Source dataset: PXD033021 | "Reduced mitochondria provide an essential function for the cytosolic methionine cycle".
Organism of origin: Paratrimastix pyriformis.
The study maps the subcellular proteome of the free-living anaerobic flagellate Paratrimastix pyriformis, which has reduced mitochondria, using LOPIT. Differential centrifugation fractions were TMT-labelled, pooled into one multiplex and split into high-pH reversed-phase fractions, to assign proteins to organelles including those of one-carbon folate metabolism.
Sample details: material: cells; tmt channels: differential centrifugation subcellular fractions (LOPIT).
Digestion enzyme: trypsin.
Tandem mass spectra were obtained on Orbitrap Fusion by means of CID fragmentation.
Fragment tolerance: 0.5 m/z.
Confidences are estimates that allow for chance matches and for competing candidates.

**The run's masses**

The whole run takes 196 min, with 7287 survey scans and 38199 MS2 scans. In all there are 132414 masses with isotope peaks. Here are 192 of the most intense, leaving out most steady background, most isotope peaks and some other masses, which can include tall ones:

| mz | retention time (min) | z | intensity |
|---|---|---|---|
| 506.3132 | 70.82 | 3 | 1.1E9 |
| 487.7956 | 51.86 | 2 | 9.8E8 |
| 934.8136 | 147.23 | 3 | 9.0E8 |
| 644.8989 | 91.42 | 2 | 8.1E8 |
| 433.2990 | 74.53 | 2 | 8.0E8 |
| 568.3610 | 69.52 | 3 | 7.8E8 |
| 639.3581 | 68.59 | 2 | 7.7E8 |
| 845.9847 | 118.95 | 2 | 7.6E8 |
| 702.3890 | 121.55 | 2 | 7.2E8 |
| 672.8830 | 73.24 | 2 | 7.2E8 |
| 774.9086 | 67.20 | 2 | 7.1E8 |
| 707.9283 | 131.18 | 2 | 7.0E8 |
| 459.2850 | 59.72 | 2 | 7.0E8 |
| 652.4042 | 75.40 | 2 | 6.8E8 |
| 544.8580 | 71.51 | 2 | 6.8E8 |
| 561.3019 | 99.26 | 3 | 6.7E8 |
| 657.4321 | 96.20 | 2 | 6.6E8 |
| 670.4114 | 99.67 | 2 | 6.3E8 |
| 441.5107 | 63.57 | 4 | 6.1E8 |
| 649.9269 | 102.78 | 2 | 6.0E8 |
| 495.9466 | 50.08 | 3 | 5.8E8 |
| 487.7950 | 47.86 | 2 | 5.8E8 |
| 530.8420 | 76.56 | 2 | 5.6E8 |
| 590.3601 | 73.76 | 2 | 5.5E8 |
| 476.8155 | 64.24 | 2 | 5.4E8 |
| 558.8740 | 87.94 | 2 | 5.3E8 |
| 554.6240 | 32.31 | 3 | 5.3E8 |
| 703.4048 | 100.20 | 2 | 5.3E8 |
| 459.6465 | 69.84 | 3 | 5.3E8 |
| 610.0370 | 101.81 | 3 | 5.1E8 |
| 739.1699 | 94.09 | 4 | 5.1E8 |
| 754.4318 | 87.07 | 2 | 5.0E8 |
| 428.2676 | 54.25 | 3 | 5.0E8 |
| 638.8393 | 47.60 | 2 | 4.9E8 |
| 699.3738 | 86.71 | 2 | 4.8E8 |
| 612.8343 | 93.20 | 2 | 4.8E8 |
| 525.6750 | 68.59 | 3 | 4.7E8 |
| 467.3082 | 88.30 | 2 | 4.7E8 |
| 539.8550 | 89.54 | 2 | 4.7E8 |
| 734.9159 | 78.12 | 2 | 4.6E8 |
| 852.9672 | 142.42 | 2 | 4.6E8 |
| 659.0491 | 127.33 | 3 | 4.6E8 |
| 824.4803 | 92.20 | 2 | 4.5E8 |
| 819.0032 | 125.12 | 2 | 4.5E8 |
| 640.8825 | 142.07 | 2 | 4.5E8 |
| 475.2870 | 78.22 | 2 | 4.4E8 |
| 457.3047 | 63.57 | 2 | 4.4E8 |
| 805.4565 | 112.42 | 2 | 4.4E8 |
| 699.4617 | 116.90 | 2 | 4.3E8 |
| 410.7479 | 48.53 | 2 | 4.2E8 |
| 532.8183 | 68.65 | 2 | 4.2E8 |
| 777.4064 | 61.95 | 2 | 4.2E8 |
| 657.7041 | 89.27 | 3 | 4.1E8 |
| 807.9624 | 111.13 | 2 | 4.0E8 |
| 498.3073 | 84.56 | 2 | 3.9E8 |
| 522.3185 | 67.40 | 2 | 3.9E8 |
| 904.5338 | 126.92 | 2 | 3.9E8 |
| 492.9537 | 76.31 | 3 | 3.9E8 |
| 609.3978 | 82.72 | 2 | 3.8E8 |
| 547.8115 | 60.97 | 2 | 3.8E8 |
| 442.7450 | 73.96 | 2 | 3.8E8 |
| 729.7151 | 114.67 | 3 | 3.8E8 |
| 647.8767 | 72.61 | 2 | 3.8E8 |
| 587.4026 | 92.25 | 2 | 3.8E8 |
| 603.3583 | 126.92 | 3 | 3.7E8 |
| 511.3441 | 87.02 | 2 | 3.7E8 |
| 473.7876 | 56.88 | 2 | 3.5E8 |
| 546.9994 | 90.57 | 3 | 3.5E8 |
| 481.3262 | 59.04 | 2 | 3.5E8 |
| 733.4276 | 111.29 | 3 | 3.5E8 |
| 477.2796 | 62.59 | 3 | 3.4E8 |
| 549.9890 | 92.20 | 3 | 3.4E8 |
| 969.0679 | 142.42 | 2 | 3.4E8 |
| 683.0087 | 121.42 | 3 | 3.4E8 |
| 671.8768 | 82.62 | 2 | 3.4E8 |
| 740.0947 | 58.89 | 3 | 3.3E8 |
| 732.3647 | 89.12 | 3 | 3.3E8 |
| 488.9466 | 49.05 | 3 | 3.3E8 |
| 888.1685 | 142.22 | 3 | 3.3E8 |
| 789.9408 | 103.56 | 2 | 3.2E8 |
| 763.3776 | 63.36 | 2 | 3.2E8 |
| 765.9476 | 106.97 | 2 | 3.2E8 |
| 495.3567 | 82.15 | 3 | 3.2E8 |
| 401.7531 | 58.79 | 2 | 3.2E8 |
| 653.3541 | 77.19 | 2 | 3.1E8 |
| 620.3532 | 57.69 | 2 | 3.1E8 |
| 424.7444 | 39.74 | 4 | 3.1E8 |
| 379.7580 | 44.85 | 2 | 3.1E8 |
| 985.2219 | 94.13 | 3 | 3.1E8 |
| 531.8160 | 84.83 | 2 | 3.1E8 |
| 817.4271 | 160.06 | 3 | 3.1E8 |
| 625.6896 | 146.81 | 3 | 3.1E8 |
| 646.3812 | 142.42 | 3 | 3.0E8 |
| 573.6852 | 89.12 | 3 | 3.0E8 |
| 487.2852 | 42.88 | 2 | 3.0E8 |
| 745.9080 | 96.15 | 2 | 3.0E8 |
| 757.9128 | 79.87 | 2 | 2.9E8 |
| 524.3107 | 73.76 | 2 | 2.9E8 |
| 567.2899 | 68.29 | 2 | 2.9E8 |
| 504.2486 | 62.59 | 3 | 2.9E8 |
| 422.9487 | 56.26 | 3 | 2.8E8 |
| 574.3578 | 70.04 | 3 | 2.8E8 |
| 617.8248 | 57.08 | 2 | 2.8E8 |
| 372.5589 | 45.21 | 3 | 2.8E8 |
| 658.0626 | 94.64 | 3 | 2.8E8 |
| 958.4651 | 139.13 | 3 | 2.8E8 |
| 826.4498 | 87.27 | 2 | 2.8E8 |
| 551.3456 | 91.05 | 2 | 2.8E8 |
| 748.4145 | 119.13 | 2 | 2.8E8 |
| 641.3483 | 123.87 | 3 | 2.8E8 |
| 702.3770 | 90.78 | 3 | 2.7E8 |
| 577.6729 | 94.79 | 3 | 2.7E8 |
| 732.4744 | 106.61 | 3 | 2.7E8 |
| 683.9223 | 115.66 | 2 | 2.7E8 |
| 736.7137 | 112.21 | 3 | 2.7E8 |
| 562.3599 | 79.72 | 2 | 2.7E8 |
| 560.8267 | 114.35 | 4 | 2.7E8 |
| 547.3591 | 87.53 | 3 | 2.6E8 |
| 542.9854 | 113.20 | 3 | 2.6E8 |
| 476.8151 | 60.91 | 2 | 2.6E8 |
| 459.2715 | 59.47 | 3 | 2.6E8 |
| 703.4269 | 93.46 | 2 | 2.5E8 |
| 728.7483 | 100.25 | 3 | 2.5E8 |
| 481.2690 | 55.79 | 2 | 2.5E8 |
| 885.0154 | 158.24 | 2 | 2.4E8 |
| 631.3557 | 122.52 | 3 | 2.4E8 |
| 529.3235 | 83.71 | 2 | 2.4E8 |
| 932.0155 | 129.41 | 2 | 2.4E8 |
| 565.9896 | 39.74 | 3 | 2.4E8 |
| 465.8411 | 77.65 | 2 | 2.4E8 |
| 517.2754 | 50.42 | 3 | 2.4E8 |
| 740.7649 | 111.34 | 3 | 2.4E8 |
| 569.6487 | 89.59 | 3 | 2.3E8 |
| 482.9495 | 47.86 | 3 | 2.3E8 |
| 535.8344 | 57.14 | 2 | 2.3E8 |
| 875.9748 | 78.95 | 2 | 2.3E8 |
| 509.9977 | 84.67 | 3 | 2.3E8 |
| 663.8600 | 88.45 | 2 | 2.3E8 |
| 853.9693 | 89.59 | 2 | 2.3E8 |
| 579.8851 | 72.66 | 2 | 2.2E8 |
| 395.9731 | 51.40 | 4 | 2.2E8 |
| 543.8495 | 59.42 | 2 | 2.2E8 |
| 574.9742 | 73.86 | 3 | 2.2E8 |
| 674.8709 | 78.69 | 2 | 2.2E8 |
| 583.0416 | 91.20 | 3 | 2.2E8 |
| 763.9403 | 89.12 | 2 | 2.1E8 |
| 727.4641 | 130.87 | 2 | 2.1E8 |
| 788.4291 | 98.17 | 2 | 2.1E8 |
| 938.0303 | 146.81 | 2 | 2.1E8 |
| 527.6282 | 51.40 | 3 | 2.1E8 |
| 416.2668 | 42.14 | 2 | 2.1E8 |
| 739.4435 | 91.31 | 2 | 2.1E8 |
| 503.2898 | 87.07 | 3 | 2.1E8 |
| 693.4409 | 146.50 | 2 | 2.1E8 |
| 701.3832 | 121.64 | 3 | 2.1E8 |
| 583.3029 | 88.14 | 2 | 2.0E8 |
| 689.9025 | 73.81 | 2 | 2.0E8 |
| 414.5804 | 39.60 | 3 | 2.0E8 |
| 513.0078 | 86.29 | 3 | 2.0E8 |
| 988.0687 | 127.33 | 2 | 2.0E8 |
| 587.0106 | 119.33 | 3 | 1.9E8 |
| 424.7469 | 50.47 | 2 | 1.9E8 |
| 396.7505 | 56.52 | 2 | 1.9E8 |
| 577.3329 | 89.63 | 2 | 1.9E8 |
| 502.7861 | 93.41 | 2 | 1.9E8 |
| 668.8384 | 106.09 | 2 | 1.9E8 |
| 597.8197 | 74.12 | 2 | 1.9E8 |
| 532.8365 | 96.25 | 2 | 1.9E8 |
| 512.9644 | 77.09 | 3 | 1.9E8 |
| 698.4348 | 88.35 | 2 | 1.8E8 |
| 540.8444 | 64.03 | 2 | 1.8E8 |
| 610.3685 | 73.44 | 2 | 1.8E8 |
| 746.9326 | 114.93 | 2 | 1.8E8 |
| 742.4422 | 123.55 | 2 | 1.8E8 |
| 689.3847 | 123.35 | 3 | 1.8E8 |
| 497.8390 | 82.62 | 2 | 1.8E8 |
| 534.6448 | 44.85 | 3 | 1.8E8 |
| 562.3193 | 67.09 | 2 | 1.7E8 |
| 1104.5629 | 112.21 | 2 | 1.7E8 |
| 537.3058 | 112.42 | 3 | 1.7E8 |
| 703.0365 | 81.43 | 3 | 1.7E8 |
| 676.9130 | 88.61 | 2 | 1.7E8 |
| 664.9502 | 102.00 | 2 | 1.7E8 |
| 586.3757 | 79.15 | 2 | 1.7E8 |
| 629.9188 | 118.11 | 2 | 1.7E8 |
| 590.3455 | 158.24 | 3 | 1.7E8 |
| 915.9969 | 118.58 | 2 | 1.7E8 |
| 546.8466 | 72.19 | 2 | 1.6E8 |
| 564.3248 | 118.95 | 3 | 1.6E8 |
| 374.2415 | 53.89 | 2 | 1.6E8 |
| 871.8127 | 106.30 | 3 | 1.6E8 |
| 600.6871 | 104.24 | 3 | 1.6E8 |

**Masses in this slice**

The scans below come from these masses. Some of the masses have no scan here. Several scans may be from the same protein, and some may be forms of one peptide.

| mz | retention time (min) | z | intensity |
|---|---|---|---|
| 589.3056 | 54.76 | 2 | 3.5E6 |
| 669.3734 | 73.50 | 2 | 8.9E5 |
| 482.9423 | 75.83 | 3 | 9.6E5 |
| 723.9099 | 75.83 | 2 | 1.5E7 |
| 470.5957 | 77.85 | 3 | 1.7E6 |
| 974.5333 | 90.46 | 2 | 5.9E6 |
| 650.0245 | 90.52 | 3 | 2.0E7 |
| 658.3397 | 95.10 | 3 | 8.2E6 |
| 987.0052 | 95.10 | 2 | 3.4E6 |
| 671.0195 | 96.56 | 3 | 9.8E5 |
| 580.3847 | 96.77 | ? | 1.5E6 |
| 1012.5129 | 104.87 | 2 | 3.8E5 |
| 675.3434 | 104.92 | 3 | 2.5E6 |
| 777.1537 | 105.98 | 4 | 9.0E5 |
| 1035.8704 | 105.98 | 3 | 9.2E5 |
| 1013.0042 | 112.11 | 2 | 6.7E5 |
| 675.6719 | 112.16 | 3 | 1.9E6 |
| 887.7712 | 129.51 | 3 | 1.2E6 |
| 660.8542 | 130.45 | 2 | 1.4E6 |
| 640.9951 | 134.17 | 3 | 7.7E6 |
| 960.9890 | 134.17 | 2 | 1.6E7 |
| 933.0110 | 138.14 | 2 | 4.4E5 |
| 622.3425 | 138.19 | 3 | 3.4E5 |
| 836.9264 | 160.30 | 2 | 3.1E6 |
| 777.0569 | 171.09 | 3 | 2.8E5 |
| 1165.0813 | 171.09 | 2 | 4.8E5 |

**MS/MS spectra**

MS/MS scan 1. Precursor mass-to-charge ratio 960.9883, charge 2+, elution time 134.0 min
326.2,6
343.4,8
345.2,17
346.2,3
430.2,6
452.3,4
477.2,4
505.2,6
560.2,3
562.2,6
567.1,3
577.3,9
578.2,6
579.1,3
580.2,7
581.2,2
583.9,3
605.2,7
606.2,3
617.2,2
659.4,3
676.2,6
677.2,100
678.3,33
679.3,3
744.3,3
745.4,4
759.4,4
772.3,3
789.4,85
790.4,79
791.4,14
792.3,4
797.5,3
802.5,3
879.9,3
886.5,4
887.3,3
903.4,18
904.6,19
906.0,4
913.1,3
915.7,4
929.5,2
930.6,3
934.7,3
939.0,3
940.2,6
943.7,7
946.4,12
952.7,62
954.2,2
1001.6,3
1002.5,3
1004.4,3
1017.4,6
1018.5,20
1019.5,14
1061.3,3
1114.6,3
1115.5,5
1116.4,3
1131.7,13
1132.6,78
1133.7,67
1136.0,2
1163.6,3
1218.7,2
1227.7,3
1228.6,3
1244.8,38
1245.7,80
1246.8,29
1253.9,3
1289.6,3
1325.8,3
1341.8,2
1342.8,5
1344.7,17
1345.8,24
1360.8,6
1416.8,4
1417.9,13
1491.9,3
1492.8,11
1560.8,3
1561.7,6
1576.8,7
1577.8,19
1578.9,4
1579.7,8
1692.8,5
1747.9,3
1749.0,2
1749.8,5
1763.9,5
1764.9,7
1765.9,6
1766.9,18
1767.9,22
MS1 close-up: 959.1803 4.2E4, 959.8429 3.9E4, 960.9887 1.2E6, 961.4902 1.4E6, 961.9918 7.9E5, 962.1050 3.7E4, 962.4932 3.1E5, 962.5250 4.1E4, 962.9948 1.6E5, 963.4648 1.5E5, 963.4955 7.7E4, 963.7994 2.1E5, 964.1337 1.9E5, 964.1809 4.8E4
What each peak is: 343.4 is y_3 +PAR; 430.2 is y_4 +S; 577.3 is y_5 +F; 789.4 is y_7 +LV; 904.6 is y_8 +D; 1018.5 is y_9 +N; 1131.7 is y_10 +I; 1244.8 is y_11 +I; 1416.8 is y_13 +GD; 1576.8 is y_14 +C(+57.02); 345.2 is b_1 +(+229.16)-D; 505.2 is b_2 +C(+57.02); 562.2 is b_3 +G; 677.2 is b_4 +D; 903.4 is b_6 +II; 1132.6 is b_8 +ND; 1245.7 is b_9 +L; 1344.7 is b_10 +V; 1491.9 is b_11 +F; 326.2 is y_3-NH3; 1001.6 is y_9-NH3; 1341.8 is y_12-H2O; 1342.8 is y_12-NH3; 772.3 is b_5-H2O; 1115.5 is b_8-NH3; 1560.8 is b_12-H2O; 1561.7 is b_12-NH3; 477.2 is a_2; 678.3 is b_4 isotope; 1002.5 is y_9-NH3 isotope; 1019.5 is y_9 isotope; 1116.4 is b_8-NH3 isotope; 1133.7 is b_8 isotope; 1246.8 is b_9 isotope
ID: (+229.16)-DC(+57.02)GDIINDLVFSPAR
Assignment confidence: 0.99
Source protein: Guanine nucleotide-binding protein (PAPYR_234, A0ABQ8UVT2)

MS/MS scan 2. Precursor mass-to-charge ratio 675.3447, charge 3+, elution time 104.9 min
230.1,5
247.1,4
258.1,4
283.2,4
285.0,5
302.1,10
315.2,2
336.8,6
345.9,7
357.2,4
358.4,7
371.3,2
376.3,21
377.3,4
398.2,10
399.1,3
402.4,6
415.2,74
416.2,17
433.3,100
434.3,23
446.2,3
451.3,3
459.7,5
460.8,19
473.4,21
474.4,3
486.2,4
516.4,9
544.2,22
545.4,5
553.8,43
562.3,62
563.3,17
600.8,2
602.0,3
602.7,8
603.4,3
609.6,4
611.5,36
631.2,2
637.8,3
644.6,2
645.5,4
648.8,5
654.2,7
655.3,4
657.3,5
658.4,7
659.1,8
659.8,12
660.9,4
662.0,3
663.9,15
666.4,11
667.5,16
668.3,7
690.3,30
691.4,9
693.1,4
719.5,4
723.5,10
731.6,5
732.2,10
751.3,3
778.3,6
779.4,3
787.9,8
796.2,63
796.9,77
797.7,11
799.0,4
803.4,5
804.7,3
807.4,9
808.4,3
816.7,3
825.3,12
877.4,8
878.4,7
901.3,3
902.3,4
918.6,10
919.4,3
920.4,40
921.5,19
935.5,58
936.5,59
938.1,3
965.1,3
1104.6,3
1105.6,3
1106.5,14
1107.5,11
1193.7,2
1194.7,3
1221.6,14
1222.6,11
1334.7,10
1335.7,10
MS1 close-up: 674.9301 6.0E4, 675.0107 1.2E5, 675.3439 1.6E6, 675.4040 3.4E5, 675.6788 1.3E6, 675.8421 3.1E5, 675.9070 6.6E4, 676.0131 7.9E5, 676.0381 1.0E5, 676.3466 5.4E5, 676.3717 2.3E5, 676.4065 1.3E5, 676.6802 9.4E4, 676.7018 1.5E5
What each peak is: 376.3 is y_1 +K(+229.16); 433.3 is y_2 +G; 562.3 is y_3 +E; 690.3 is y_4 +Q; 918.6 is y_6 +DL; 459.7 is y_6(2+); 1104.6 is y_7 +W; 609.6 is y_8(2+) +L; 666.4 is y_9(2+) +N; 446.2 is b_2 +(+229.16)-DT; 807.4 is b_5 +SC(+57.02)N; 920.4 is b_6 +L; 460.8 is b_6(2+); 1106.5 is b_7 +W; 553.8 is b_7(2+); 1221.6 is b_8 +D; 611.5 is b_8(2+); 1334.7 is b_9 +L; 732.2 is b_10(2+) +Q; 796.2 is b_11(2+) +E; 825.3 is b_12(2+) +G; 415.2 is y_2-H2O; 377.3 is y_1 isotope; 434.3 is y_2 isotope; 563.3 is y_3 isotope; 691.4 is y_4 isotope; 808.4 is b_5 isotope; 919.4 is y_6 isotope; 921.5 is b_6 isotope; 1107.5 is b_7 isotope; 1222.6 is b_8 isotope; 1335.7 is b_9 isotope
ID: (+229.16)-DTSC(+57.02)NLWDLQEGK(+229.16)
Assignment confidence: 0.99
Source protein: Guanine nucleotide-binding protein (PAPYR_234, A0ABQ8UVT2)

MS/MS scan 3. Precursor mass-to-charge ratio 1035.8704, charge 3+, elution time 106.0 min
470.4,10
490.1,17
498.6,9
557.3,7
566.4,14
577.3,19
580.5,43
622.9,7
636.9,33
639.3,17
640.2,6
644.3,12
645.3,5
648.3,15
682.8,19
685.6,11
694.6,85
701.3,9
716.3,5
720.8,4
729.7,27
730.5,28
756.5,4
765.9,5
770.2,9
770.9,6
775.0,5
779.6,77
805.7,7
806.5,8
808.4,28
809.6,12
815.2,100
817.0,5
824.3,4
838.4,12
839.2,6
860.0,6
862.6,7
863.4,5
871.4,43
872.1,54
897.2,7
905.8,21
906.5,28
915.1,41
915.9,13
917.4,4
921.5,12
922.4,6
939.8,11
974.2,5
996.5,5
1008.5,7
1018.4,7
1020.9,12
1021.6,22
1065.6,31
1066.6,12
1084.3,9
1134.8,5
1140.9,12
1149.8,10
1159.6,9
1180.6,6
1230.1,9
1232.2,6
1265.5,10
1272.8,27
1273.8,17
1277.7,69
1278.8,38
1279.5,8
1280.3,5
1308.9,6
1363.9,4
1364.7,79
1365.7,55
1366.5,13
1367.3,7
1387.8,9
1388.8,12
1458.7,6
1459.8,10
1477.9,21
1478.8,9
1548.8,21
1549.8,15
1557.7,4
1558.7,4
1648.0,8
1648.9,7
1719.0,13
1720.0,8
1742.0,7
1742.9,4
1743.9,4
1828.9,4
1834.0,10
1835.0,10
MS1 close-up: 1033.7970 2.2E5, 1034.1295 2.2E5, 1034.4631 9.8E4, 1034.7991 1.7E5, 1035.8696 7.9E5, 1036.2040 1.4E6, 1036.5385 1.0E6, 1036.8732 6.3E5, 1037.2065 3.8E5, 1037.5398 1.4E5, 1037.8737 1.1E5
What each peak is: 577.3 is y_4; 648.3 is y_5 +A; 808.4 is y_6 +C(+57.02); 921.5 is y_7 +L; 1008.5 is y_8 +S; 1065.6 is y_9 +G; 1180.6 is y_10 +D; 1277.7 is y_11 +P; 639.3 is y_11(2+); 1364.7 is y_12 +S; 682.8 is y_12(2+); 1477.9 is y_13 +I; 1548.8 is y_14 +A; 775.0 is y_14(2+); 1648.0 is y_15 +V; 1719.0 is y_16 +A; 860.0 is y_16(2+); 1834.0 is y_17 +N(+0.98); 917.4 is y_17(2+); 974.2 is y_18(2+) +I; 1134.8 is y_21(2+) +TGY; 644.3 is b_4; 838.4 is b_6 +GH; 470.4 is b_7(2+) +T; 996.5 is b_8 +G; 1159.6 is b_9 +Y; 580.5 is b_9(2+); 1272.8 is b_10 +I; 636.9 is b_10(2+); 1387.8 is b_11 +N(+0.98); 694.6 is b_11(2+); 1458.7 is b_12 +A; 1557.7 is b_13 +V; 779.6 is b_13(2+); 815.2 is b_14(2+) +A; 1742.0 is b_15 +I; 871.4 is b_15(2+); 1828.9 is b_16 +S; 915.1 is b_16(2+); 1149.8 is b_21(2+); 1265.5 is b_23(2+) +C(+57.02)A; 1308.9 is b_24(2+) +S; 1459.8 is y_13-H2O; 765.9 is y_14-H2O(2+); 862.6 is b_15-H2O(2+); 1084.3 is y_20(2+) or b_20-H2O(2+); 645.3 is b_4 isotope; 809.6 is y_6 isotope; 839.2 is b_6 isotope; 922.4 is y_7 isotope; 1066.6 is y_9 isotope; 1273.8 is b_10 isotope; 1278.8 is y_11 isotope; 1478.8 is y_13 isotope; 1549.8 is y_14 isotope; 1558.7 is b_13 isotope; 1648.9 is y_15 isotope; 1720.0 is y_16 isotope; 1742.9 is b_15 isotope; 1835.0 is y_17 isotope
ID: (+229.16)-TALEGHTGYIN(+0.98)AVAISPDGSLC(+57.02)ASGGK(+229.16)
Assignment confidence: 0.99
Source protein: Guanine nucleotide-binding protein (PAPYR_234, A0ABQ8UVT2)

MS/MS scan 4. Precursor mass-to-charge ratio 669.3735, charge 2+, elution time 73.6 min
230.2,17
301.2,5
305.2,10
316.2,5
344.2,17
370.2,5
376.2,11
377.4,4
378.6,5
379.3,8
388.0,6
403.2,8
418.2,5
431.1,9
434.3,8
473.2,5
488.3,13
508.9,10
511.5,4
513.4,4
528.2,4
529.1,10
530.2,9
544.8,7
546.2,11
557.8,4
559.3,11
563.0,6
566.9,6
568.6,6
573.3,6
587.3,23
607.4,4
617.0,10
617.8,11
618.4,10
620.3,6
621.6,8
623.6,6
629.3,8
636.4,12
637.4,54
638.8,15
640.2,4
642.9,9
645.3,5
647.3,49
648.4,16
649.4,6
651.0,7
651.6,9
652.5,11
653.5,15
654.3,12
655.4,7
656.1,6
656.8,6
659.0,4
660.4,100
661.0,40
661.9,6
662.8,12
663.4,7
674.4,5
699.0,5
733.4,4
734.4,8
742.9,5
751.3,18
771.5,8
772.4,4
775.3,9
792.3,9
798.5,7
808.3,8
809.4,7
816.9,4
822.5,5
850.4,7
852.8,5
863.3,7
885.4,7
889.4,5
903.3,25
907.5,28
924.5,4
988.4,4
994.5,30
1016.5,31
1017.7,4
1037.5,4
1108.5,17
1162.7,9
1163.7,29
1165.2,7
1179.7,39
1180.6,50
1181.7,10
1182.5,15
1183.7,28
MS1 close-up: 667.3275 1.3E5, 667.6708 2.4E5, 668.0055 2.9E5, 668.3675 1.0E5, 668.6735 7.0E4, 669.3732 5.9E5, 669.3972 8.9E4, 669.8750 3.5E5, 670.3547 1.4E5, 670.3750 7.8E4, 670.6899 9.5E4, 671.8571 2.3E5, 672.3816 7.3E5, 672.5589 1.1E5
What each peak is: 751.3 is y_6; 376.2 is y_6(2+); 850.4 is y_7 +V; 907.5 is y_8 +G; 994.5 is y_9 +S; 344.2 is b_1 +(+229.16)-N; 431.1 is b_2 +S; 488.3 is b_3 +G; 587.3 is b_4 +V; 674.4 is b_5 +S; 775.3 is b_6 +T; 903.3 is b_7 +Q; 1016.5 is b_8 +L; 1163.7 is b_9 +F; 418.2 is y_3-NH3; 546.2 is y_4-NH3; 647.3 is y_5-NH3; 733.4 is y_6-H2O; 734.4 is y_6-NH3; 889.4 is y_8-H2O; 885.4 is b_7-H2O; 316.2 is a_1; 403.2 is a_2; 559.3 is a_4; 660.4 is precursor-H2O(2+); 648.4 is y_5-NH3 isotope; 1017.7 is b_8 isotope
ID: (+229.16)-NSGVSTQLFR
Assignment confidence: 0.99
Source protein: Guanine nucleotide-binding protein (PAPYR_234, A0ABQ8UVT2)

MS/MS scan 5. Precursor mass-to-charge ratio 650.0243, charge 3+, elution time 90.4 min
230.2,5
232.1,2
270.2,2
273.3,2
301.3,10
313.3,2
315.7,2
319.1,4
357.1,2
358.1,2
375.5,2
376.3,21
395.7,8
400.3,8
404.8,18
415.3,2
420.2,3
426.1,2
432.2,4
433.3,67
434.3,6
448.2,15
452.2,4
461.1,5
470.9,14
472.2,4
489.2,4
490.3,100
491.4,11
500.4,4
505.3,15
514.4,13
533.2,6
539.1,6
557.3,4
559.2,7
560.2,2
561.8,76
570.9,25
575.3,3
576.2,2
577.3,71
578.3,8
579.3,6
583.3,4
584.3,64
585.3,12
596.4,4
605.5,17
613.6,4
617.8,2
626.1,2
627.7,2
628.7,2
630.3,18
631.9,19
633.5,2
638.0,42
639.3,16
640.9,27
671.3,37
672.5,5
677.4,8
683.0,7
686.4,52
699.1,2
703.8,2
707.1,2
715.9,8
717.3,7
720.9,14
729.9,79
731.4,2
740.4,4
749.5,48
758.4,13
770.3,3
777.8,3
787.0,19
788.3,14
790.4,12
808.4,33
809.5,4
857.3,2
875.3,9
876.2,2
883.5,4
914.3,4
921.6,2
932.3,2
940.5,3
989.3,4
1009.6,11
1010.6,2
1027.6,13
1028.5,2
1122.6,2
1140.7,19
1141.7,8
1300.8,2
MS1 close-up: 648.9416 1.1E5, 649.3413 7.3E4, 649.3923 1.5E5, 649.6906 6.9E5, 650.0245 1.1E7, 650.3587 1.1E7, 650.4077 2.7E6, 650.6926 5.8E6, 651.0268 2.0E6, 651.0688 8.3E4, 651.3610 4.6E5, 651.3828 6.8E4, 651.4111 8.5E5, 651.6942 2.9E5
Against scan 3, the neutral mass is about 1157.54 Da lighter. Recurring here: scan 3's y_4, y_6, y_11(2+) and y_12(2+). Moved by the same mass, divided by the ion's charge: scan 3's b_12 to 301.3 (b_1 here), b_13 to 400.3 (b_2 here), b_15 to 584.3 (b_4 here), b_16 to 671.3 (b_5 here), b_21(2+) to 570.9 (b_10(2+) here).
What each peak is: 376.3 is y_1 +K(+229.16); 433.3 is y_2 +G; 490.3 is y_3 +G; 577.3 is y_4 +S; 808.4 is y_6 +C(+57.02)A; 404.8 is y_6(2+); 533.2 is y_9(2+) +GSL; 639.3 is y_11(2+) +PD; 683.0 is y_12(2+) +S; 301.3 is b_1 +(+229.16)-A; 400.3 is b_2 +V; 584.3 is b_4 +AI; 671.3 is b_5 +S; 883.5 is b_7 +PD; 940.5 is b_8 +G; 470.9 is b_8(2+); 1027.6 is b_9 +S; 514.4 is b_9(2+); 1140.7 is b_10 +L; 570.9 is b_10(2+); 686.4 is b_12(2+) +C(+57.02)A; 729.9 is b_13(2+) +S; 758.4 is b_14(2+) +G; 787.0 is b_15(2+) +G; 415.3 is y_2-H2O; 472.2 is y_3-H2O; 790.4 is y_6-H2O; 1009.6 is b_9-H2O; 561.8 is b_10-H2O(2+); 677.4 is b_12-H2O(2+); 720.9 is b_13-H2O(2+); 749.5 is b_14-H2O(2+); 630.3 is y_5-H2O or y_11-H2O(2+); 434.3 is y_2 isotope; 491.4 is y_3 isotope; 578.3 is y_4 isotope; 585.3 is b_4 isotope; 672.5 is b_5 isotope; 809.5 is y_6 isotope; 1010.6 is b_9-H2O isotope; 1028.5 is b_9 isotope; 1141.7 is b_10 isotope
ID: (+229.16)-AVAISPDGSLC(+57.02)ASGGK(+229.16)
Assignment confidence: 0.99
Source protein: Guanine nucleotide-binding protein (PAPYR_234, A0ABQ8UVT2)

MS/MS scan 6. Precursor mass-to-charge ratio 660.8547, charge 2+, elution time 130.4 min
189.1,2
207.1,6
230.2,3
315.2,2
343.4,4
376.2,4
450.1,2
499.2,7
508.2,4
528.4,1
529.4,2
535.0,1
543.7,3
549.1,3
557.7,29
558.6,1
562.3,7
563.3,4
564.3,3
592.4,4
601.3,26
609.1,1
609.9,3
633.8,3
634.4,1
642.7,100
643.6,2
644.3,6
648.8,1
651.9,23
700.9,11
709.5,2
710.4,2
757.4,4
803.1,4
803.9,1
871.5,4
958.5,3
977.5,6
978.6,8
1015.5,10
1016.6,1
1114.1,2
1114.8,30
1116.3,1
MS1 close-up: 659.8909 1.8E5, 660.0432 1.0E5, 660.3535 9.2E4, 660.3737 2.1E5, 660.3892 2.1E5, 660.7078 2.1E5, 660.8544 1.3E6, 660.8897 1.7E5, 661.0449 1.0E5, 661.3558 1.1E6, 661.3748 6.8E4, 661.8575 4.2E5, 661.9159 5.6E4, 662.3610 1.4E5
What each peak is: 207.1 is y_2 +ST; 978.6 is y_9; 343.4 is b_1 +(+229.16)-L; 529.4 is b_2 +W; 644.3 is b_3 +D; 757.4 is b_4 +I; 871.5 is b_5 +N; 958.5 is b_6 +S; 1015.5 is b_7 +G; 1114.8 is b_8 +V; 315.2 is a_1; 651.9 is precursor-H2O(2+); 1016.6 is b_7 isotope
ID: (+229.16)-LWDINSGVST
Assignment confidence: 0.99
Source protein: Guanine nucleotide-binding protein (PAPYR_234, A0ABQ8UVT2)

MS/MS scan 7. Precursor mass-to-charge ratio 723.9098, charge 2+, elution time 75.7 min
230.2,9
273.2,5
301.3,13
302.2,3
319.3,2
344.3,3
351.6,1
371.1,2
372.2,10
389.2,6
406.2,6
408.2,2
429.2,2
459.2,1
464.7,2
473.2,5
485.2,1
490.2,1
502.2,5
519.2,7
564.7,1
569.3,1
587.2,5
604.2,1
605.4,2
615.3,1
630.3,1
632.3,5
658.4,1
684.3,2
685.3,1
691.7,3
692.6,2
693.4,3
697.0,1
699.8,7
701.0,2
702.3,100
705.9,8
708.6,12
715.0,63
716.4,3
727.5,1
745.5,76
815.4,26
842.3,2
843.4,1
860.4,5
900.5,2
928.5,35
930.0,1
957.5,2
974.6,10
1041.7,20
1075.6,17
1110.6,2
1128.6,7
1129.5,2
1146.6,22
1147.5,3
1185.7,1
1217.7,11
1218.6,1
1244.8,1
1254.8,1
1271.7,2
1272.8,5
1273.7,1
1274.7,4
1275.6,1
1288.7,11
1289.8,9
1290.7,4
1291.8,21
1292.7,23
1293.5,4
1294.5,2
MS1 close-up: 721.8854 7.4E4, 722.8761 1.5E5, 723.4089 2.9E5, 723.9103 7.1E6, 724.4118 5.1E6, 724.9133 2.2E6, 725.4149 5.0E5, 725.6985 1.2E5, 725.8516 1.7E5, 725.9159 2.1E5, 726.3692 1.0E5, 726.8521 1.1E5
What each peak is: 406.2 is y_4; 519.2 is y_5 +I; 632.3 is y_6 +I; 745.5 is y_7 +L; 860.4 is y_8 +D; 974.6 is y_9 +N; 1075.6 is y_10 +T; 1146.6 is y_11 +A; 301.3 is b_1 +(+229.16)-A; 372.2 is b_2 +A; 473.2 is b_3 +T; 587.2 is b_4 +N; 702.3 is b_5 +D; 815.4 is b_6 +L; 928.5 is b_7 +I; 1041.7 is b_8 +I; 1272.8 is b_11 +SGS; 389.2 is y_4-NH3; 502.2 is y_5-NH3; 957.5 is y_9-NH3; 684.3 is b_5-H2O; 273.2 is a_1; 344.3 is a_2; 900.5 is a_7; 715.0 is precursor-H2O(2+); 1147.5 is y_11 isotope; 1273.7 is b_11 isotope
ID: (+229.16)-AATNDLIISGSR
Assignment confidence: 0.99
Source protein: Guanine nucleotide-binding protein (PAPYR_234, A0ABQ8UVT2)

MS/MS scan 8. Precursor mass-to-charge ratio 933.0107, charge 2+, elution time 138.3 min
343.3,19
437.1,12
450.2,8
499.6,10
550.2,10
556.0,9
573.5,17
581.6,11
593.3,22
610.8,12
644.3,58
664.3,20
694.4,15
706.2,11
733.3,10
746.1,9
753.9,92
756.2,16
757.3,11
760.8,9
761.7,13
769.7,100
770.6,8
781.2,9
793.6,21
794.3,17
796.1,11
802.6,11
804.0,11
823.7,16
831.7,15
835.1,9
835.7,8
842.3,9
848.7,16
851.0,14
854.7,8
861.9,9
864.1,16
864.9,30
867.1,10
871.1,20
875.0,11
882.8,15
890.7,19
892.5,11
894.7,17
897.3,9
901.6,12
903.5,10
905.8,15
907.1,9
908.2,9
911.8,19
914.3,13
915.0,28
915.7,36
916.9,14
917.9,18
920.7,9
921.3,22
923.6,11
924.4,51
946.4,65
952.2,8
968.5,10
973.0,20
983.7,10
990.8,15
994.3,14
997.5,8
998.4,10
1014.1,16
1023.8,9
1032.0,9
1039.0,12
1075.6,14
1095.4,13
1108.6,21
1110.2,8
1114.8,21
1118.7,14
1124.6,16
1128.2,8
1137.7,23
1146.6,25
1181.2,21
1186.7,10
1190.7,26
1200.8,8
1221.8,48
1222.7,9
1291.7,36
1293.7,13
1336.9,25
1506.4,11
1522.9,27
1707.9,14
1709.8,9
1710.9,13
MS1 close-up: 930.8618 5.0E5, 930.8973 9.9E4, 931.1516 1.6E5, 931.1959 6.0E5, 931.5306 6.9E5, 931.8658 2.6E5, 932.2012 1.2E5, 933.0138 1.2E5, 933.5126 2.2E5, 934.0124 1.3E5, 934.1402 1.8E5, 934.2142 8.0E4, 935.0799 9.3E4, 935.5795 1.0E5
Relative to scan 6, this peptide measures about 544.31 Da heavier. Shared peaks include scan 6's b_1, b_3 and b_8. Moved by the same mass: scan 6's y_9 to 1522.9 (y_13 here).
What each peak is: 664.3 is y_5; 1108.6 is y_10; 1221.8 is y_11 +I; 1336.9 is y_12 +D; 1522.9 is y_13 +W; 343.3 is b_1 +(+229.16)-L; 644.3 is b_3 +WD; 1114.8 is b_8; 854.7 is b_5-NH3; 997.5 is b_7-H2O; 924.4 is precursor-H2O(2+); 1222.7 is y_11 isotope
ID: (+229.16)-LWDINSGVSTQLFR
Assignment confidence: 0.99
Source protein: Guanine nucleotide-binding protein (PAPYR_234, A0ABQ8UVT2)

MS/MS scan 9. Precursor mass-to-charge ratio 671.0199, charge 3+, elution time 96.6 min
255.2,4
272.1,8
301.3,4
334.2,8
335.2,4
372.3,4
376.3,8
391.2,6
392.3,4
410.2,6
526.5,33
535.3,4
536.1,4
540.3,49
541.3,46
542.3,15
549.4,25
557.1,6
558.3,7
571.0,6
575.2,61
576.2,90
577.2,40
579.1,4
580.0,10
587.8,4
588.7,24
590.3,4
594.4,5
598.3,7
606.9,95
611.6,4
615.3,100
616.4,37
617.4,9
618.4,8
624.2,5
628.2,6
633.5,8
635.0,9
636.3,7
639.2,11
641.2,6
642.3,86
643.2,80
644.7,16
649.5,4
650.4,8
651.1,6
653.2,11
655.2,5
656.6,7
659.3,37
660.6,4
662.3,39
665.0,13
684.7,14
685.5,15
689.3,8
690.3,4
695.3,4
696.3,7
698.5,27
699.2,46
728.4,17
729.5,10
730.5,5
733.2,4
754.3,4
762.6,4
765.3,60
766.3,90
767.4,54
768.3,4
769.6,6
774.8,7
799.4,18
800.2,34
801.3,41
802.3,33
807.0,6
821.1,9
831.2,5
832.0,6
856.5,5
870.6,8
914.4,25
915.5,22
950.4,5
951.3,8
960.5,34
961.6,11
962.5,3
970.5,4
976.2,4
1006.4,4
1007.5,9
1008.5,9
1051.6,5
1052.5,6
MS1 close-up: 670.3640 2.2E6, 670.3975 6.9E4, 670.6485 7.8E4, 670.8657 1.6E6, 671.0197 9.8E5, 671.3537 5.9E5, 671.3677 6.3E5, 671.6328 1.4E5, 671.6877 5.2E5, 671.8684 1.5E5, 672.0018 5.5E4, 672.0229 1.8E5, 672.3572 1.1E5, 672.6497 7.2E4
What each peak is: 272.1 is y_2 +PR; 615.3 is y_5 +PFV; 728.4 is y_6 +L; 914.4 is y_8 +DA; 1051.6 is y_9 +H; 526.5 is y_9(2+); 684.7 is y_12(2+) +STE; 831.2 is b_6; 960.5 is b_7 +E; 549.4 is b_8(2+) +H; 606.9 is b_9(2+) +D; 642.3 is b_10(2+) +A; 699.2 is b_11(2+) +L; 821.1 is b_13(2+) +PF; 870.6 is b_14(2+) +V; 799.4 is y_7 or y_14(2+); 665.0 is precursor-H2O(3+); 616.4 is y_5 isotope; 729.5 is y_6 isotope; 961.6 is b_7 isotope
ID: (+229.16)-ALNDSTEHDALPFVPR
Assignment confidence: 0.99
Source protein: Guanine nucleotide-binding protein (PAPYR_234, A0ABQ8UVT2)

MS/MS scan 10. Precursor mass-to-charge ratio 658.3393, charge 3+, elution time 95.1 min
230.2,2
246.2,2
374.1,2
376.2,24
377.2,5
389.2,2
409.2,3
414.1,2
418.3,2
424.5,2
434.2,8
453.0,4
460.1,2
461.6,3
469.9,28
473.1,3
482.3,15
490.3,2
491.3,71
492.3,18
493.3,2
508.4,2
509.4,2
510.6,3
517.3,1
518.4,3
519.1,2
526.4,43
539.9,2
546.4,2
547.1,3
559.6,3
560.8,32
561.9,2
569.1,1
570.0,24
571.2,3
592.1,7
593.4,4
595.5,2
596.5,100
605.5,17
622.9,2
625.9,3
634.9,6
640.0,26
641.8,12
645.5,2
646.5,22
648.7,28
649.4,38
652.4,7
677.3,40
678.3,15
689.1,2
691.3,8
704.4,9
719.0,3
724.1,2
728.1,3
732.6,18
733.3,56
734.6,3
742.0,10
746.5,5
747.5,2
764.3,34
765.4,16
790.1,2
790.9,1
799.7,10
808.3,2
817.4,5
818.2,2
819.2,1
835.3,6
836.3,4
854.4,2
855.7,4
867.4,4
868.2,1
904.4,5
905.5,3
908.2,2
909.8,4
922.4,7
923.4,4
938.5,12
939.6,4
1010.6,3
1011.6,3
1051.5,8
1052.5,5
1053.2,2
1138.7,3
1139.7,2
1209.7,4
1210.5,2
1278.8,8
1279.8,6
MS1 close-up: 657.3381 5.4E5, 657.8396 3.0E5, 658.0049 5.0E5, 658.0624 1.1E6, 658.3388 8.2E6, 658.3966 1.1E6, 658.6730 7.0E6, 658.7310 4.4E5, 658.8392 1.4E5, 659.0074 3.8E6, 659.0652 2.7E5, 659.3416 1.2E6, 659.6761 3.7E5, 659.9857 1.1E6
What each peak is: 376.2 is y_1 +K(+229.16); 491.3 is y_2 +D; 677.3 is y_3 +W; 764.3 is y_4 +S; 835.3 is y_5 +A; 922.4 is y_6 +S; 518.4 is y_7(2+) +L; 728.1 is y_11(2+); 704.4 is b_5; 867.4 is b_6 +Y; 434.2 is b_6(2+); 938.5 is b_7 +A; 469.9 is b_7(2+); 1051.5 is b_8 +L; 526.4 is b_8(2+); 1138.7 is b_9 +S; 570.0 is b_9(2+); 1209.7 is b_10 +A; 605.5 is b_10(2+); 648.7 is b_11(2+) +S; 742.0 is b_12(2+) +W; 799.7 is b_13(2+) +D; 817.4 is y_5-H2O; 904.4 is y_6-H2O; 560.8 is b_9-H2O(2+); 596.5 is b_10-H2O(2+); 640.0 is b_11-H2O(2+); 377.2 is y_1 isotope; 492.3 is y_2 isotope; 678.3 is y_3 isotope; 765.4 is y_4 isotope; 818.2 is y_5-H2O isotope; 836.3 is y_5 isotope; 868.2 is b_6 isotope; 923.4 is y_6 isotope; 939.6 is b_7 isotope; 1052.5 is b_8 isotope; 1139.7 is b_9 isotope; 1210.5 is b_10 isotope
ID: (+229.16)-SSDGQYALSASWDK(+229.16)
Assignment confidence: 0.99
Source protein: Guanine nucleotide-binding protein (PAPYR_234, A0ABQ8UVT2)

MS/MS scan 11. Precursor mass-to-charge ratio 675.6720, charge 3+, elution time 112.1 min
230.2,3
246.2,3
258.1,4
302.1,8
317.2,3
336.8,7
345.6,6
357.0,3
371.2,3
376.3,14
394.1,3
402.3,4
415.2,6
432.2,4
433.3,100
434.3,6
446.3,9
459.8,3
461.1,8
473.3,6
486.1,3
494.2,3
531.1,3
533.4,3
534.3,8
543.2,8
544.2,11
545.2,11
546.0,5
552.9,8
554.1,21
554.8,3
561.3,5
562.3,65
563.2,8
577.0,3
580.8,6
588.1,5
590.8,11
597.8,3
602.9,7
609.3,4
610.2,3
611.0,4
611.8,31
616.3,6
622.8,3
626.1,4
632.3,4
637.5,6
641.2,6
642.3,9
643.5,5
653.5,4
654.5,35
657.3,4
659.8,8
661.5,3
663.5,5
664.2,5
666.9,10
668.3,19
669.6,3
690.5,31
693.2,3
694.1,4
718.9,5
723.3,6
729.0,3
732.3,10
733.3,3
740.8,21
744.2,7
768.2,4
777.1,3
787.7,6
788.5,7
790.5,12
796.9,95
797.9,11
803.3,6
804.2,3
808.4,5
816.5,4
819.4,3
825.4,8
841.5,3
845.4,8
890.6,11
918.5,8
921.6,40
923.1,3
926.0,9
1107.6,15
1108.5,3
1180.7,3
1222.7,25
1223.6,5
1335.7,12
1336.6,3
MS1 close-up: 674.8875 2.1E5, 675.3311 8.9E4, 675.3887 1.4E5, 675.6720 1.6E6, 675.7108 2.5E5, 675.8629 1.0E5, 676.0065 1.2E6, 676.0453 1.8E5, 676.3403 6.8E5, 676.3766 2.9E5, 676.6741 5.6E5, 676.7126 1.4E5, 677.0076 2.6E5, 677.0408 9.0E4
Compared with scan 2, the neutral mass is about 0.98 Da heavier. Recurring here: scan 2's b_12(2+), y_1, y_2, y_3, y_4, y_6, y_6(2+) and y_9(2+).
What each peak is: 376.3 is y_1 +K(+229.16); 433.3 is y_2 +G; 562.3 is y_3 +E; 690.5 is y_4 +Q; 918.5 is y_6 +DL; 459.8 is y_6(2+); 552.9 is y_7(2+) +W; 666.9 is y_9(2+) +N(+0.98)L; 446.3 is b_2 +(+229.16)-DT; 533.4 is b_3 +S; 808.4 is b_5 +C(+57.02)N(+0.98); 921.6 is b_6 +L; 461.1 is b_6(2+); 1107.6 is b_7 +W; 554.1 is b_7(2+); 1222.7 is b_8 +D; 611.8 is b_8(2+); 1335.7 is b_9 +L; 668.3 is b_9(2+); 732.3 is b_10(2+) +Q; 796.9 is b_11(2+) +E; 825.4 is b_12(2+) +G; 790.5 is y_11(2+) or b_5-H2O; 434.3 is y_2 isotope; 563.2 is y_3 isotope; 1108.5 is b_7 isotope; 1223.6 is b_8 isotope; 1336.6 is b_9 isotope
ID: (+229.16)-DTSC(+57.02)N(+0.98)LWDLQEGK(+229.16)
Assignment confidence: 0.98
Source protein: Guanine nucleotide-binding protein (PAPYR_234, A0ABQ8UVT2)

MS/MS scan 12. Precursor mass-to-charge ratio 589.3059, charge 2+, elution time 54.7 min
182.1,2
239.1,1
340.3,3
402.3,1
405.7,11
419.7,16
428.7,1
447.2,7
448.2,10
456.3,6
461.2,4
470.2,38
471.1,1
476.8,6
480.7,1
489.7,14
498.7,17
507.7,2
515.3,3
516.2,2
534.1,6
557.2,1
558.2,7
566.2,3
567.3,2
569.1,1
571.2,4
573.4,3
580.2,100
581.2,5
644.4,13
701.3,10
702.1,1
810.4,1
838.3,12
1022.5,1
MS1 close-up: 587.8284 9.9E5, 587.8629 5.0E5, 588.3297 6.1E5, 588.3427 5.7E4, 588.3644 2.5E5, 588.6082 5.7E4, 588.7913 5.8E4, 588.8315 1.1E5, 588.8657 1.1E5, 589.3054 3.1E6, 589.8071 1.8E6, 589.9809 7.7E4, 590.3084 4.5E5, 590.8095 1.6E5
Relative to scan 3, the neutral mass is about 1927.99 Da lighter. Shared peaks include that scan's b_4, b_6 and b_7(2+).
What each peak is: 182.1 is y_1 +Y; 340.3 is y_3 +TG; 534.1 is y_5 +GH; 515.3 is b_3 +(+229.16)-TAL; 644.4 is b_4 +E; 701.3 is b_5 +G; 838.3 is b_6 +H; 419.7 is b_6(2+); 470.2 is b_7(2+) +T; 498.7 is b_8(2+) +G; 489.7 is b_8-H2O(2+); 580.2 is precursor-H2O(2+); 702.1 is b_5 isotope
ID: (+229.16)-TALEGHTGY
Assignment confidence: 0.99
Source protein: Guanine nucleotide-binding protein (PAPYR_234, A0ABQ8UVT2)

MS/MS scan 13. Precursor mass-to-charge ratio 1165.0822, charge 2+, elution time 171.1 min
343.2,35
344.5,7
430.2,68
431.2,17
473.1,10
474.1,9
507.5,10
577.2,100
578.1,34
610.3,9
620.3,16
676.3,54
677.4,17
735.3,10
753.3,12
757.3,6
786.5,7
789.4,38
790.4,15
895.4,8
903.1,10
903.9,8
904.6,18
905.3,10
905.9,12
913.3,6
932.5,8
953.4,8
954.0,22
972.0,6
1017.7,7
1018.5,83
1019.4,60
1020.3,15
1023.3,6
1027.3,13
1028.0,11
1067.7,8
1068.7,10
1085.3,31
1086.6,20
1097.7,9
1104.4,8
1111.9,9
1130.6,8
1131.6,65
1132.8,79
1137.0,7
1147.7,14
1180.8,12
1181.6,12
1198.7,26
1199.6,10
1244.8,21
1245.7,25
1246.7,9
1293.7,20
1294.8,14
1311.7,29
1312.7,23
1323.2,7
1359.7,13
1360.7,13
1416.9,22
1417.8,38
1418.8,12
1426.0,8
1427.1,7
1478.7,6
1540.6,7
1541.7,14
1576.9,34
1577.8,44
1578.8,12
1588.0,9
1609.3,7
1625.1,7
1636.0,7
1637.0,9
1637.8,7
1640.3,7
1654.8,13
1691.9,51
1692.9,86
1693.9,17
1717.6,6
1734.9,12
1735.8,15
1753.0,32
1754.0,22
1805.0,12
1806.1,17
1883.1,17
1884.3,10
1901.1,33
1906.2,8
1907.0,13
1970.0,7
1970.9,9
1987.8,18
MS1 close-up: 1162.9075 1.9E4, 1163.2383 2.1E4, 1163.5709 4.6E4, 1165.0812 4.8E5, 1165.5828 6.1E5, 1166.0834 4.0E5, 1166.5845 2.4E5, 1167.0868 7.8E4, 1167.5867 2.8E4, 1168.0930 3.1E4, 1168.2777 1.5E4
Compared with scan 1, the neutral mass is about 408.19 Da heavier. Recurring here: scan 1's y_5, y_7, y_8, y_9, y_10, y_11, y_13 and y_14. Shifted by that mass: scan 1's b_1 to 753.3 (b_6 here), b_2 to 913.3 (b_7 here), b_4 to 1085.3 (b_9 here), b_6 to 1311.7 (b_11 here), b_8 to 1540.6 (b_13 here).
What each peak is: 343.2 is y_3 +PAR; 430.2 is y_4 +S; 577.2 is y_5 +F; 676.3 is y_6 +V; 789.4 is y_7 +L; 904.6 is y_8 +D; 1018.5 is y_9 +N; 1131.6 is y_10 +I; 1244.8 is y_11 +I; 1359.7 is y_12 +D; 1416.9 is y_13 +G; 1576.9 is y_14 +C(+57.02); 1691.9 is y_15 +D; 1805.0 is y_16 +L; 903.1 is y_16(2+); 1906.2 is y_17 +T; 1027.3 is y_18(2+) +F; 753.3 is b_6; 913.3 is b_7 +C(+57.02); 1085.3 is b_9 +GD; 1198.7 is b_10 +I; 1311.7 is b_11 +I; 1540.6 is b_13 +ND; 1753.0 is b_15 +LV; 620.3 is b_5-H2O; 735.3 is b_6-H2O; 895.4 is b_7-H2O; 1067.7 is b_9-H2O; 1293.7 is b_11-H2O; 1636.0 is b_14-H2O; 1734.9 is b_15-H2O; 1735.8 is b_15-NH3; 1970.0 is b_17-NH3; 610.3 is a_5; 431.2 is y_4 isotope; 578.1 is y_5 isotope; 677.4 is y_6 isotope; 790.4 is y_7 isotope; 1019.4 is y_9 isotope; 1199.6 is b_10 isotope; 1294.8 is b_11-H2O isotope; 1312.7 is b_11 isotope; 1360.7 is y_12 isotope; 1754.0 is b_15 isotope; 1970.9 is b_17-NH3 isotope
ID: YLFTLDC(+57.02)GDIINDLVFSPAR
Assignment confidence: 0.99
Source protein: Guanine nucleotide-binding protein (PAPYR_234, A0ABQ8UVT2)

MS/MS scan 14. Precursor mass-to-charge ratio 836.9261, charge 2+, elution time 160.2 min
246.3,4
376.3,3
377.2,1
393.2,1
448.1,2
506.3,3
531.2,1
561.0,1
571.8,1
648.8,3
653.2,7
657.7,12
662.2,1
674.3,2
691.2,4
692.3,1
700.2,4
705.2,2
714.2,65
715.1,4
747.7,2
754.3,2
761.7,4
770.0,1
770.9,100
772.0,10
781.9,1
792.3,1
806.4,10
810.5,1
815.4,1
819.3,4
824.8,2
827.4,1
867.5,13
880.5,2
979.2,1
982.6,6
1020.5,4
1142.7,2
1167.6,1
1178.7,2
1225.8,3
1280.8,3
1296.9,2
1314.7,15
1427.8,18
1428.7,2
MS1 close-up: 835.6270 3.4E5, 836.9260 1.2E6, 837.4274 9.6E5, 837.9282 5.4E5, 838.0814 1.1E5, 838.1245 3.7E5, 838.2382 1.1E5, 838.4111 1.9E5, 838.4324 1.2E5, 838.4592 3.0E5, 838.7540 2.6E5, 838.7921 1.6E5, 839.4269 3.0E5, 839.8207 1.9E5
What each peak is: 246.3 is y_2 +IN; 691.2 is y_6; 806.4 is y_7 +D; 1020.5 is y_9 +TL; 1280.8 is y_11 +LF; 506.3 is b_2 +(+229.16)-YL; 653.2 is b_3 +F; 867.5 is b_5 +TL; 982.6 is b_6 +D; 1142.7 is b_7 +C(+57.02); 1314.7 is b_9 +GD; 1427.8 is b_10 +I; 1296.9 is b_9-H2O; 692.3 is y_6 isotope; 1428.7 is b_10 isotope
ID: (+229.16)-YLFTLDC(+57.02)GDIIN
Assignment confidence: 0.99
Source protein: Guanine nucleotide-binding protein (PAPYR_234, A0ABQ8UVT2)

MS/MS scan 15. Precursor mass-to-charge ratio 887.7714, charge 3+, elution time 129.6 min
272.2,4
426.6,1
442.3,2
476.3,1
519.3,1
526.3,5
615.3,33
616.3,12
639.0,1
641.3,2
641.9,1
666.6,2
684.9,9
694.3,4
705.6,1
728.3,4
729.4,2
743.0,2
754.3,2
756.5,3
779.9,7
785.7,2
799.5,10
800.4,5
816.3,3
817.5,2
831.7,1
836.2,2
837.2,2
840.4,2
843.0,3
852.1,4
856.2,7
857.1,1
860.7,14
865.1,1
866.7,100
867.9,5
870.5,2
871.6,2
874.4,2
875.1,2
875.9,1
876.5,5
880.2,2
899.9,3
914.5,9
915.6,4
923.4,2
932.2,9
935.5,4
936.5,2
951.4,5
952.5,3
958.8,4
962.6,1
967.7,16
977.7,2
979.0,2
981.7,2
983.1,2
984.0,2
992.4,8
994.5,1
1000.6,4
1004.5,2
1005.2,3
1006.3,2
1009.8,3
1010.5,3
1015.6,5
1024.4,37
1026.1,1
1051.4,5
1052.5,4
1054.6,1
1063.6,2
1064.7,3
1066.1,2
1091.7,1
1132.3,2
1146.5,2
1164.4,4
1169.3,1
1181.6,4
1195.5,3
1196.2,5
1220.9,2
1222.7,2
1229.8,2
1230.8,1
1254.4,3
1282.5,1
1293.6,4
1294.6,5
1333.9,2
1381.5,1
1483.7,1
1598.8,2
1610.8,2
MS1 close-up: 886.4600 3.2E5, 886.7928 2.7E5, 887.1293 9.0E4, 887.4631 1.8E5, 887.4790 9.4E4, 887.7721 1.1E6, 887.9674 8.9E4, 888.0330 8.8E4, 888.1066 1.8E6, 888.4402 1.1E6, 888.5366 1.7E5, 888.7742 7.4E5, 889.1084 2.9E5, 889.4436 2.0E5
Against scan 9, this peptide measures about 650.25 Da heavier. Recurring here: scan 9's y_2, y_5, y_8, y_9(2+) and y_12(2+). Shifted by that mass, divided by the ion's charge: scan 9's b_7 to 1610.8 (b_12 here), b_8(2+) to 874.4 (b_13(2+) here), b_9(2+) to 932.2 (b_14(2+) here), b_10(2+) to 967.7 (b_15(2+) here), b_11(2+) to 1024.4 (b_16(2+) here).
What each peak is: 272.2 is y_2 +PR; 615.3 is y_5 +PFV; 799.5 is y_7 +AL; 914.5 is y_8 +D; 526.3 is y_9(2+) +H; 684.9 is y_12(2+) +STE; 694.3 is b_4; 951.4 is b_6 +WA; 1293.6 is b_9 +LND; 1610.8 is b_12 +STE; 874.4 is b_13(2+) +H; 932.2 is b_14(2+) +D; 967.7 is b_15(2+) +A; 1024.4 is b_16(2+) +L; 1195.5 is b_19(2+) +PFV; 616.3 is y_5 isotope; 800.4 is y_7 isotope; 915.6 is y_8 isotope; 952.5 is b_6 isotope
ID: (+229.16)-SVMM(+15.99)WALNDSTEHDALPFVPR
Assignment confidence: 0.50
Close rivals: (+229.16)-SVM(+15.99)MWALNDSTEHDALPFVPR (0.45)
The site of the modification is ambiguous.
Source protein: Guanine nucleotide-binding protein (PAPYR_234, A0ABQ8UVT2)

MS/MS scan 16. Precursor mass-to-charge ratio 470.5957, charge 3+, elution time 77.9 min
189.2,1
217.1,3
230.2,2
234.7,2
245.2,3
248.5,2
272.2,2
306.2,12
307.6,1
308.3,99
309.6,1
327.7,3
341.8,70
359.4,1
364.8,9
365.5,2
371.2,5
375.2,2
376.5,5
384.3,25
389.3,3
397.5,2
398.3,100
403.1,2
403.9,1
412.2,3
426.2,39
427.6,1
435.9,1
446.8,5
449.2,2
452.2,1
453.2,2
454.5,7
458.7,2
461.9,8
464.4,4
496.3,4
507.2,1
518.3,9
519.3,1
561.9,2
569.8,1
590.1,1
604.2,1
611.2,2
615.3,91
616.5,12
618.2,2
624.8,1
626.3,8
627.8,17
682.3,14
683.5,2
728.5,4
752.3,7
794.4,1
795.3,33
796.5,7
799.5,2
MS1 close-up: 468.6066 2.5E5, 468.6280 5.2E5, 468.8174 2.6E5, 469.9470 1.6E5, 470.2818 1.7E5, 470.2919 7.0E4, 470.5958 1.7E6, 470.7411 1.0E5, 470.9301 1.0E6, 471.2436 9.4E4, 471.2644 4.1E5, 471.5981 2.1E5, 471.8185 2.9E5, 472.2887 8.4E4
Relative to scan 9, this peptide measures about 601.27 Da lighter. Shared peaks include scan 9's y_2, y_5 and y_6. Shifted by that mass, divided by the ion's charge: that scan's b_9(2+) to 306.2 (b_3(2+) here), b_10(2+) to 341.8 (b_4(2+) here), b_11(2+) to 398.3 (b_5(2+) here).
What each peak is: 272.2 is y_2 +PR; 371.2 is y_3 +V; 518.3 is y_4 +F; 615.3 is y_5 +P; 308.3 is y_5(2+); 728.5 is y_6 +L; 364.8 is y_6(2+); 496.3 is b_2 +(+229.16)-EH; 306.2 is b_3(2+) +D; 682.3 is b_4 +A; 341.8 is b_4(2+); 795.3 is b_5 +L; 398.3 is b_5(2+); 446.8 is b_6(2+) +P; 389.3 is b_5-H2O(2+); 519.3 is y_4 isotope; 616.5 is y_5 isotope; 796.5 is b_5 isotope
ID: (+229.16)-EHDALPFVPR
Assignment confidence: 0.99
Source protein: Guanine nucleotide-binding protein (PAPYR_234, A0ABQ8UVT2)

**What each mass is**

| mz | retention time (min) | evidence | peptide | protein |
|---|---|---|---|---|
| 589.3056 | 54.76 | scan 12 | (+229.16)-TALEGHTGY | Guanine nucleotide-binding protein (A0ABQ8UVT2) |
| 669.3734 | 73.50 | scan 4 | (+229.16)-NSGVSTQLFR | Guanine nucleotide-binding protein (A0ABQ8UVT2) |
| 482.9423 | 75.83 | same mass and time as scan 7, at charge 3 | (+229.16)-AATNDLIISGSR | Guanine nucleotide-binding protein (A0ABQ8UVT2) |
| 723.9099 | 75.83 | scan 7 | (+229.16)-AATNDLIISGSR | Guanine nucleotide-binding protein (A0ABQ8UVT2) |
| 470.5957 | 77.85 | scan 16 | (+229.16)-EHDALPFVPR | Guanine nucleotide-binding protein (A0ABQ8UVT2) |
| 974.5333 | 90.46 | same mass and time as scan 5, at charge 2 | (+229.16)-AVAISPDGSLC(+57.02)ASGGK(+229.16) | Guanine nucleotide-binding protein (A0ABQ8UVT2) |
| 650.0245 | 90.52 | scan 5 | (+229.16)-AVAISPDGSLC(+57.02)ASGGK(+229.16) | Guanine nucleotide-binding protein (A0ABQ8UVT2) |
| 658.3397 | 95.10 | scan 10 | (+229.16)-SSDGQYALSASWDK(+229.16) | Guanine nucleotide-binding protein (A0ABQ8UVT2) |
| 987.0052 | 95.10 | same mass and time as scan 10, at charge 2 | (+229.16)-SSDGQYALSASWDK(+229.16) | Guanine nucleotide-binding protein (A0ABQ8UVT2) |
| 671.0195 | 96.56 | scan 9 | (+229.16)-ALNDSTEHDALPFVPR | Guanine nucleotide-binding protein (A0ABQ8UVT2) |
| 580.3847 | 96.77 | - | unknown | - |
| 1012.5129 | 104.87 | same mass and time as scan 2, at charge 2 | (+229.16)-DTSC(+57.02)NLWDLQEGK(+229.16) | Guanine nucleotide-binding protein (A0ABQ8UVT2) |
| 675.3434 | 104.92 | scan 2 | (+229.16)-DTSC(+57.02)NLWDLQEGK(+229.16) | Guanine nucleotide-binding protein (A0ABQ8UVT2) |
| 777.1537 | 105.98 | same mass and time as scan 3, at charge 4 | (+229.16)-TALEGHTGYIN(+0.98)AVAISPDGSLC(+57.02)ASGGK(+229.16) | Guanine nucleotide-binding protein (A0ABQ8UVT2) |
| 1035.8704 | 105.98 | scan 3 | (+229.16)-TALEGHTGYIN(+0.98)AVAISPDGSLC(+57.02)ASGGK(+229.16) | Guanine nucleotide-binding protein (A0ABQ8UVT2) |
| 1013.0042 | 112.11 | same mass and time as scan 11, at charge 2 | (+229.16)-DTSC(+57.02)N(+0.98)LWDLQEGK(+229.16) | Guanine nucleotide-binding protein (A0ABQ8UVT2) |
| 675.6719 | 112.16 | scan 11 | (+229.16)-DTSC(+57.02)N(+0.98)LWDLQEGK(+229.16) | Guanine nucleotide-binding protein (A0ABQ8UVT2) |
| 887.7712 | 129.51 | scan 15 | (+229.16)-SVMM(+15.99)WALNDSTEHDALPFVPR (site uncertain) | Guanine nucleotide-binding protein (A0ABQ8UVT2) |
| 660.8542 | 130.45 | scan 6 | (+229.16)-LWDINSGVST | Guanine nucleotide-binding protein (A0ABQ8UVT2) |
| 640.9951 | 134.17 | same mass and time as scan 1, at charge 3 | (+229.16)-DC(+57.02)GDIINDLVFSPAR | Guanine nucleotide-binding protein (A0ABQ8UVT2) |
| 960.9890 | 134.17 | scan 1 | (+229.16)-DC(+57.02)GDIINDLVFSPAR | Guanine nucleotide-binding protein (A0ABQ8UVT2) |
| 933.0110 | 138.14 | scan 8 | (+229.16)-LWDINSGVSTQLFR | Guanine nucleotide-binding protein (A0ABQ8UVT2) |
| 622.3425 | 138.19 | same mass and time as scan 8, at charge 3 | (+229.16)-LWDINSGVSTQLFR | Guanine nucleotide-binding protein (A0ABQ8UVT2) |
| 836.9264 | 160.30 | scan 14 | (+229.16)-YLFTLDC(+57.02)GDIIN | Guanine nucleotide-binding protein (A0ABQ8UVT2) |
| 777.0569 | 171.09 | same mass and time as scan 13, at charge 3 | YLFTLDC(+57.02)GDIINDLVFSPAR | Guanine nucleotide-binding protein (A0ABQ8UVT2) |
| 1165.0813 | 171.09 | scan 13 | YLFTLDC(+57.02)GDIINDLVFSPAR | Guanine nucleotide-binding protein (A0ABQ8UVT2) |

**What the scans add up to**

- Scans 1, 2, 3, 4, 5, 6, 7, 8, 9, 10, 11, 12, 13, 14, 15 and 16: 15 peptides of Guanine nucleotide-binding protein (PAPYR_234, A0ABQ8UVT2). These scans cover residues 28-39, 42-62, 78-91, 95-108 and 190-249 of its 321 residues.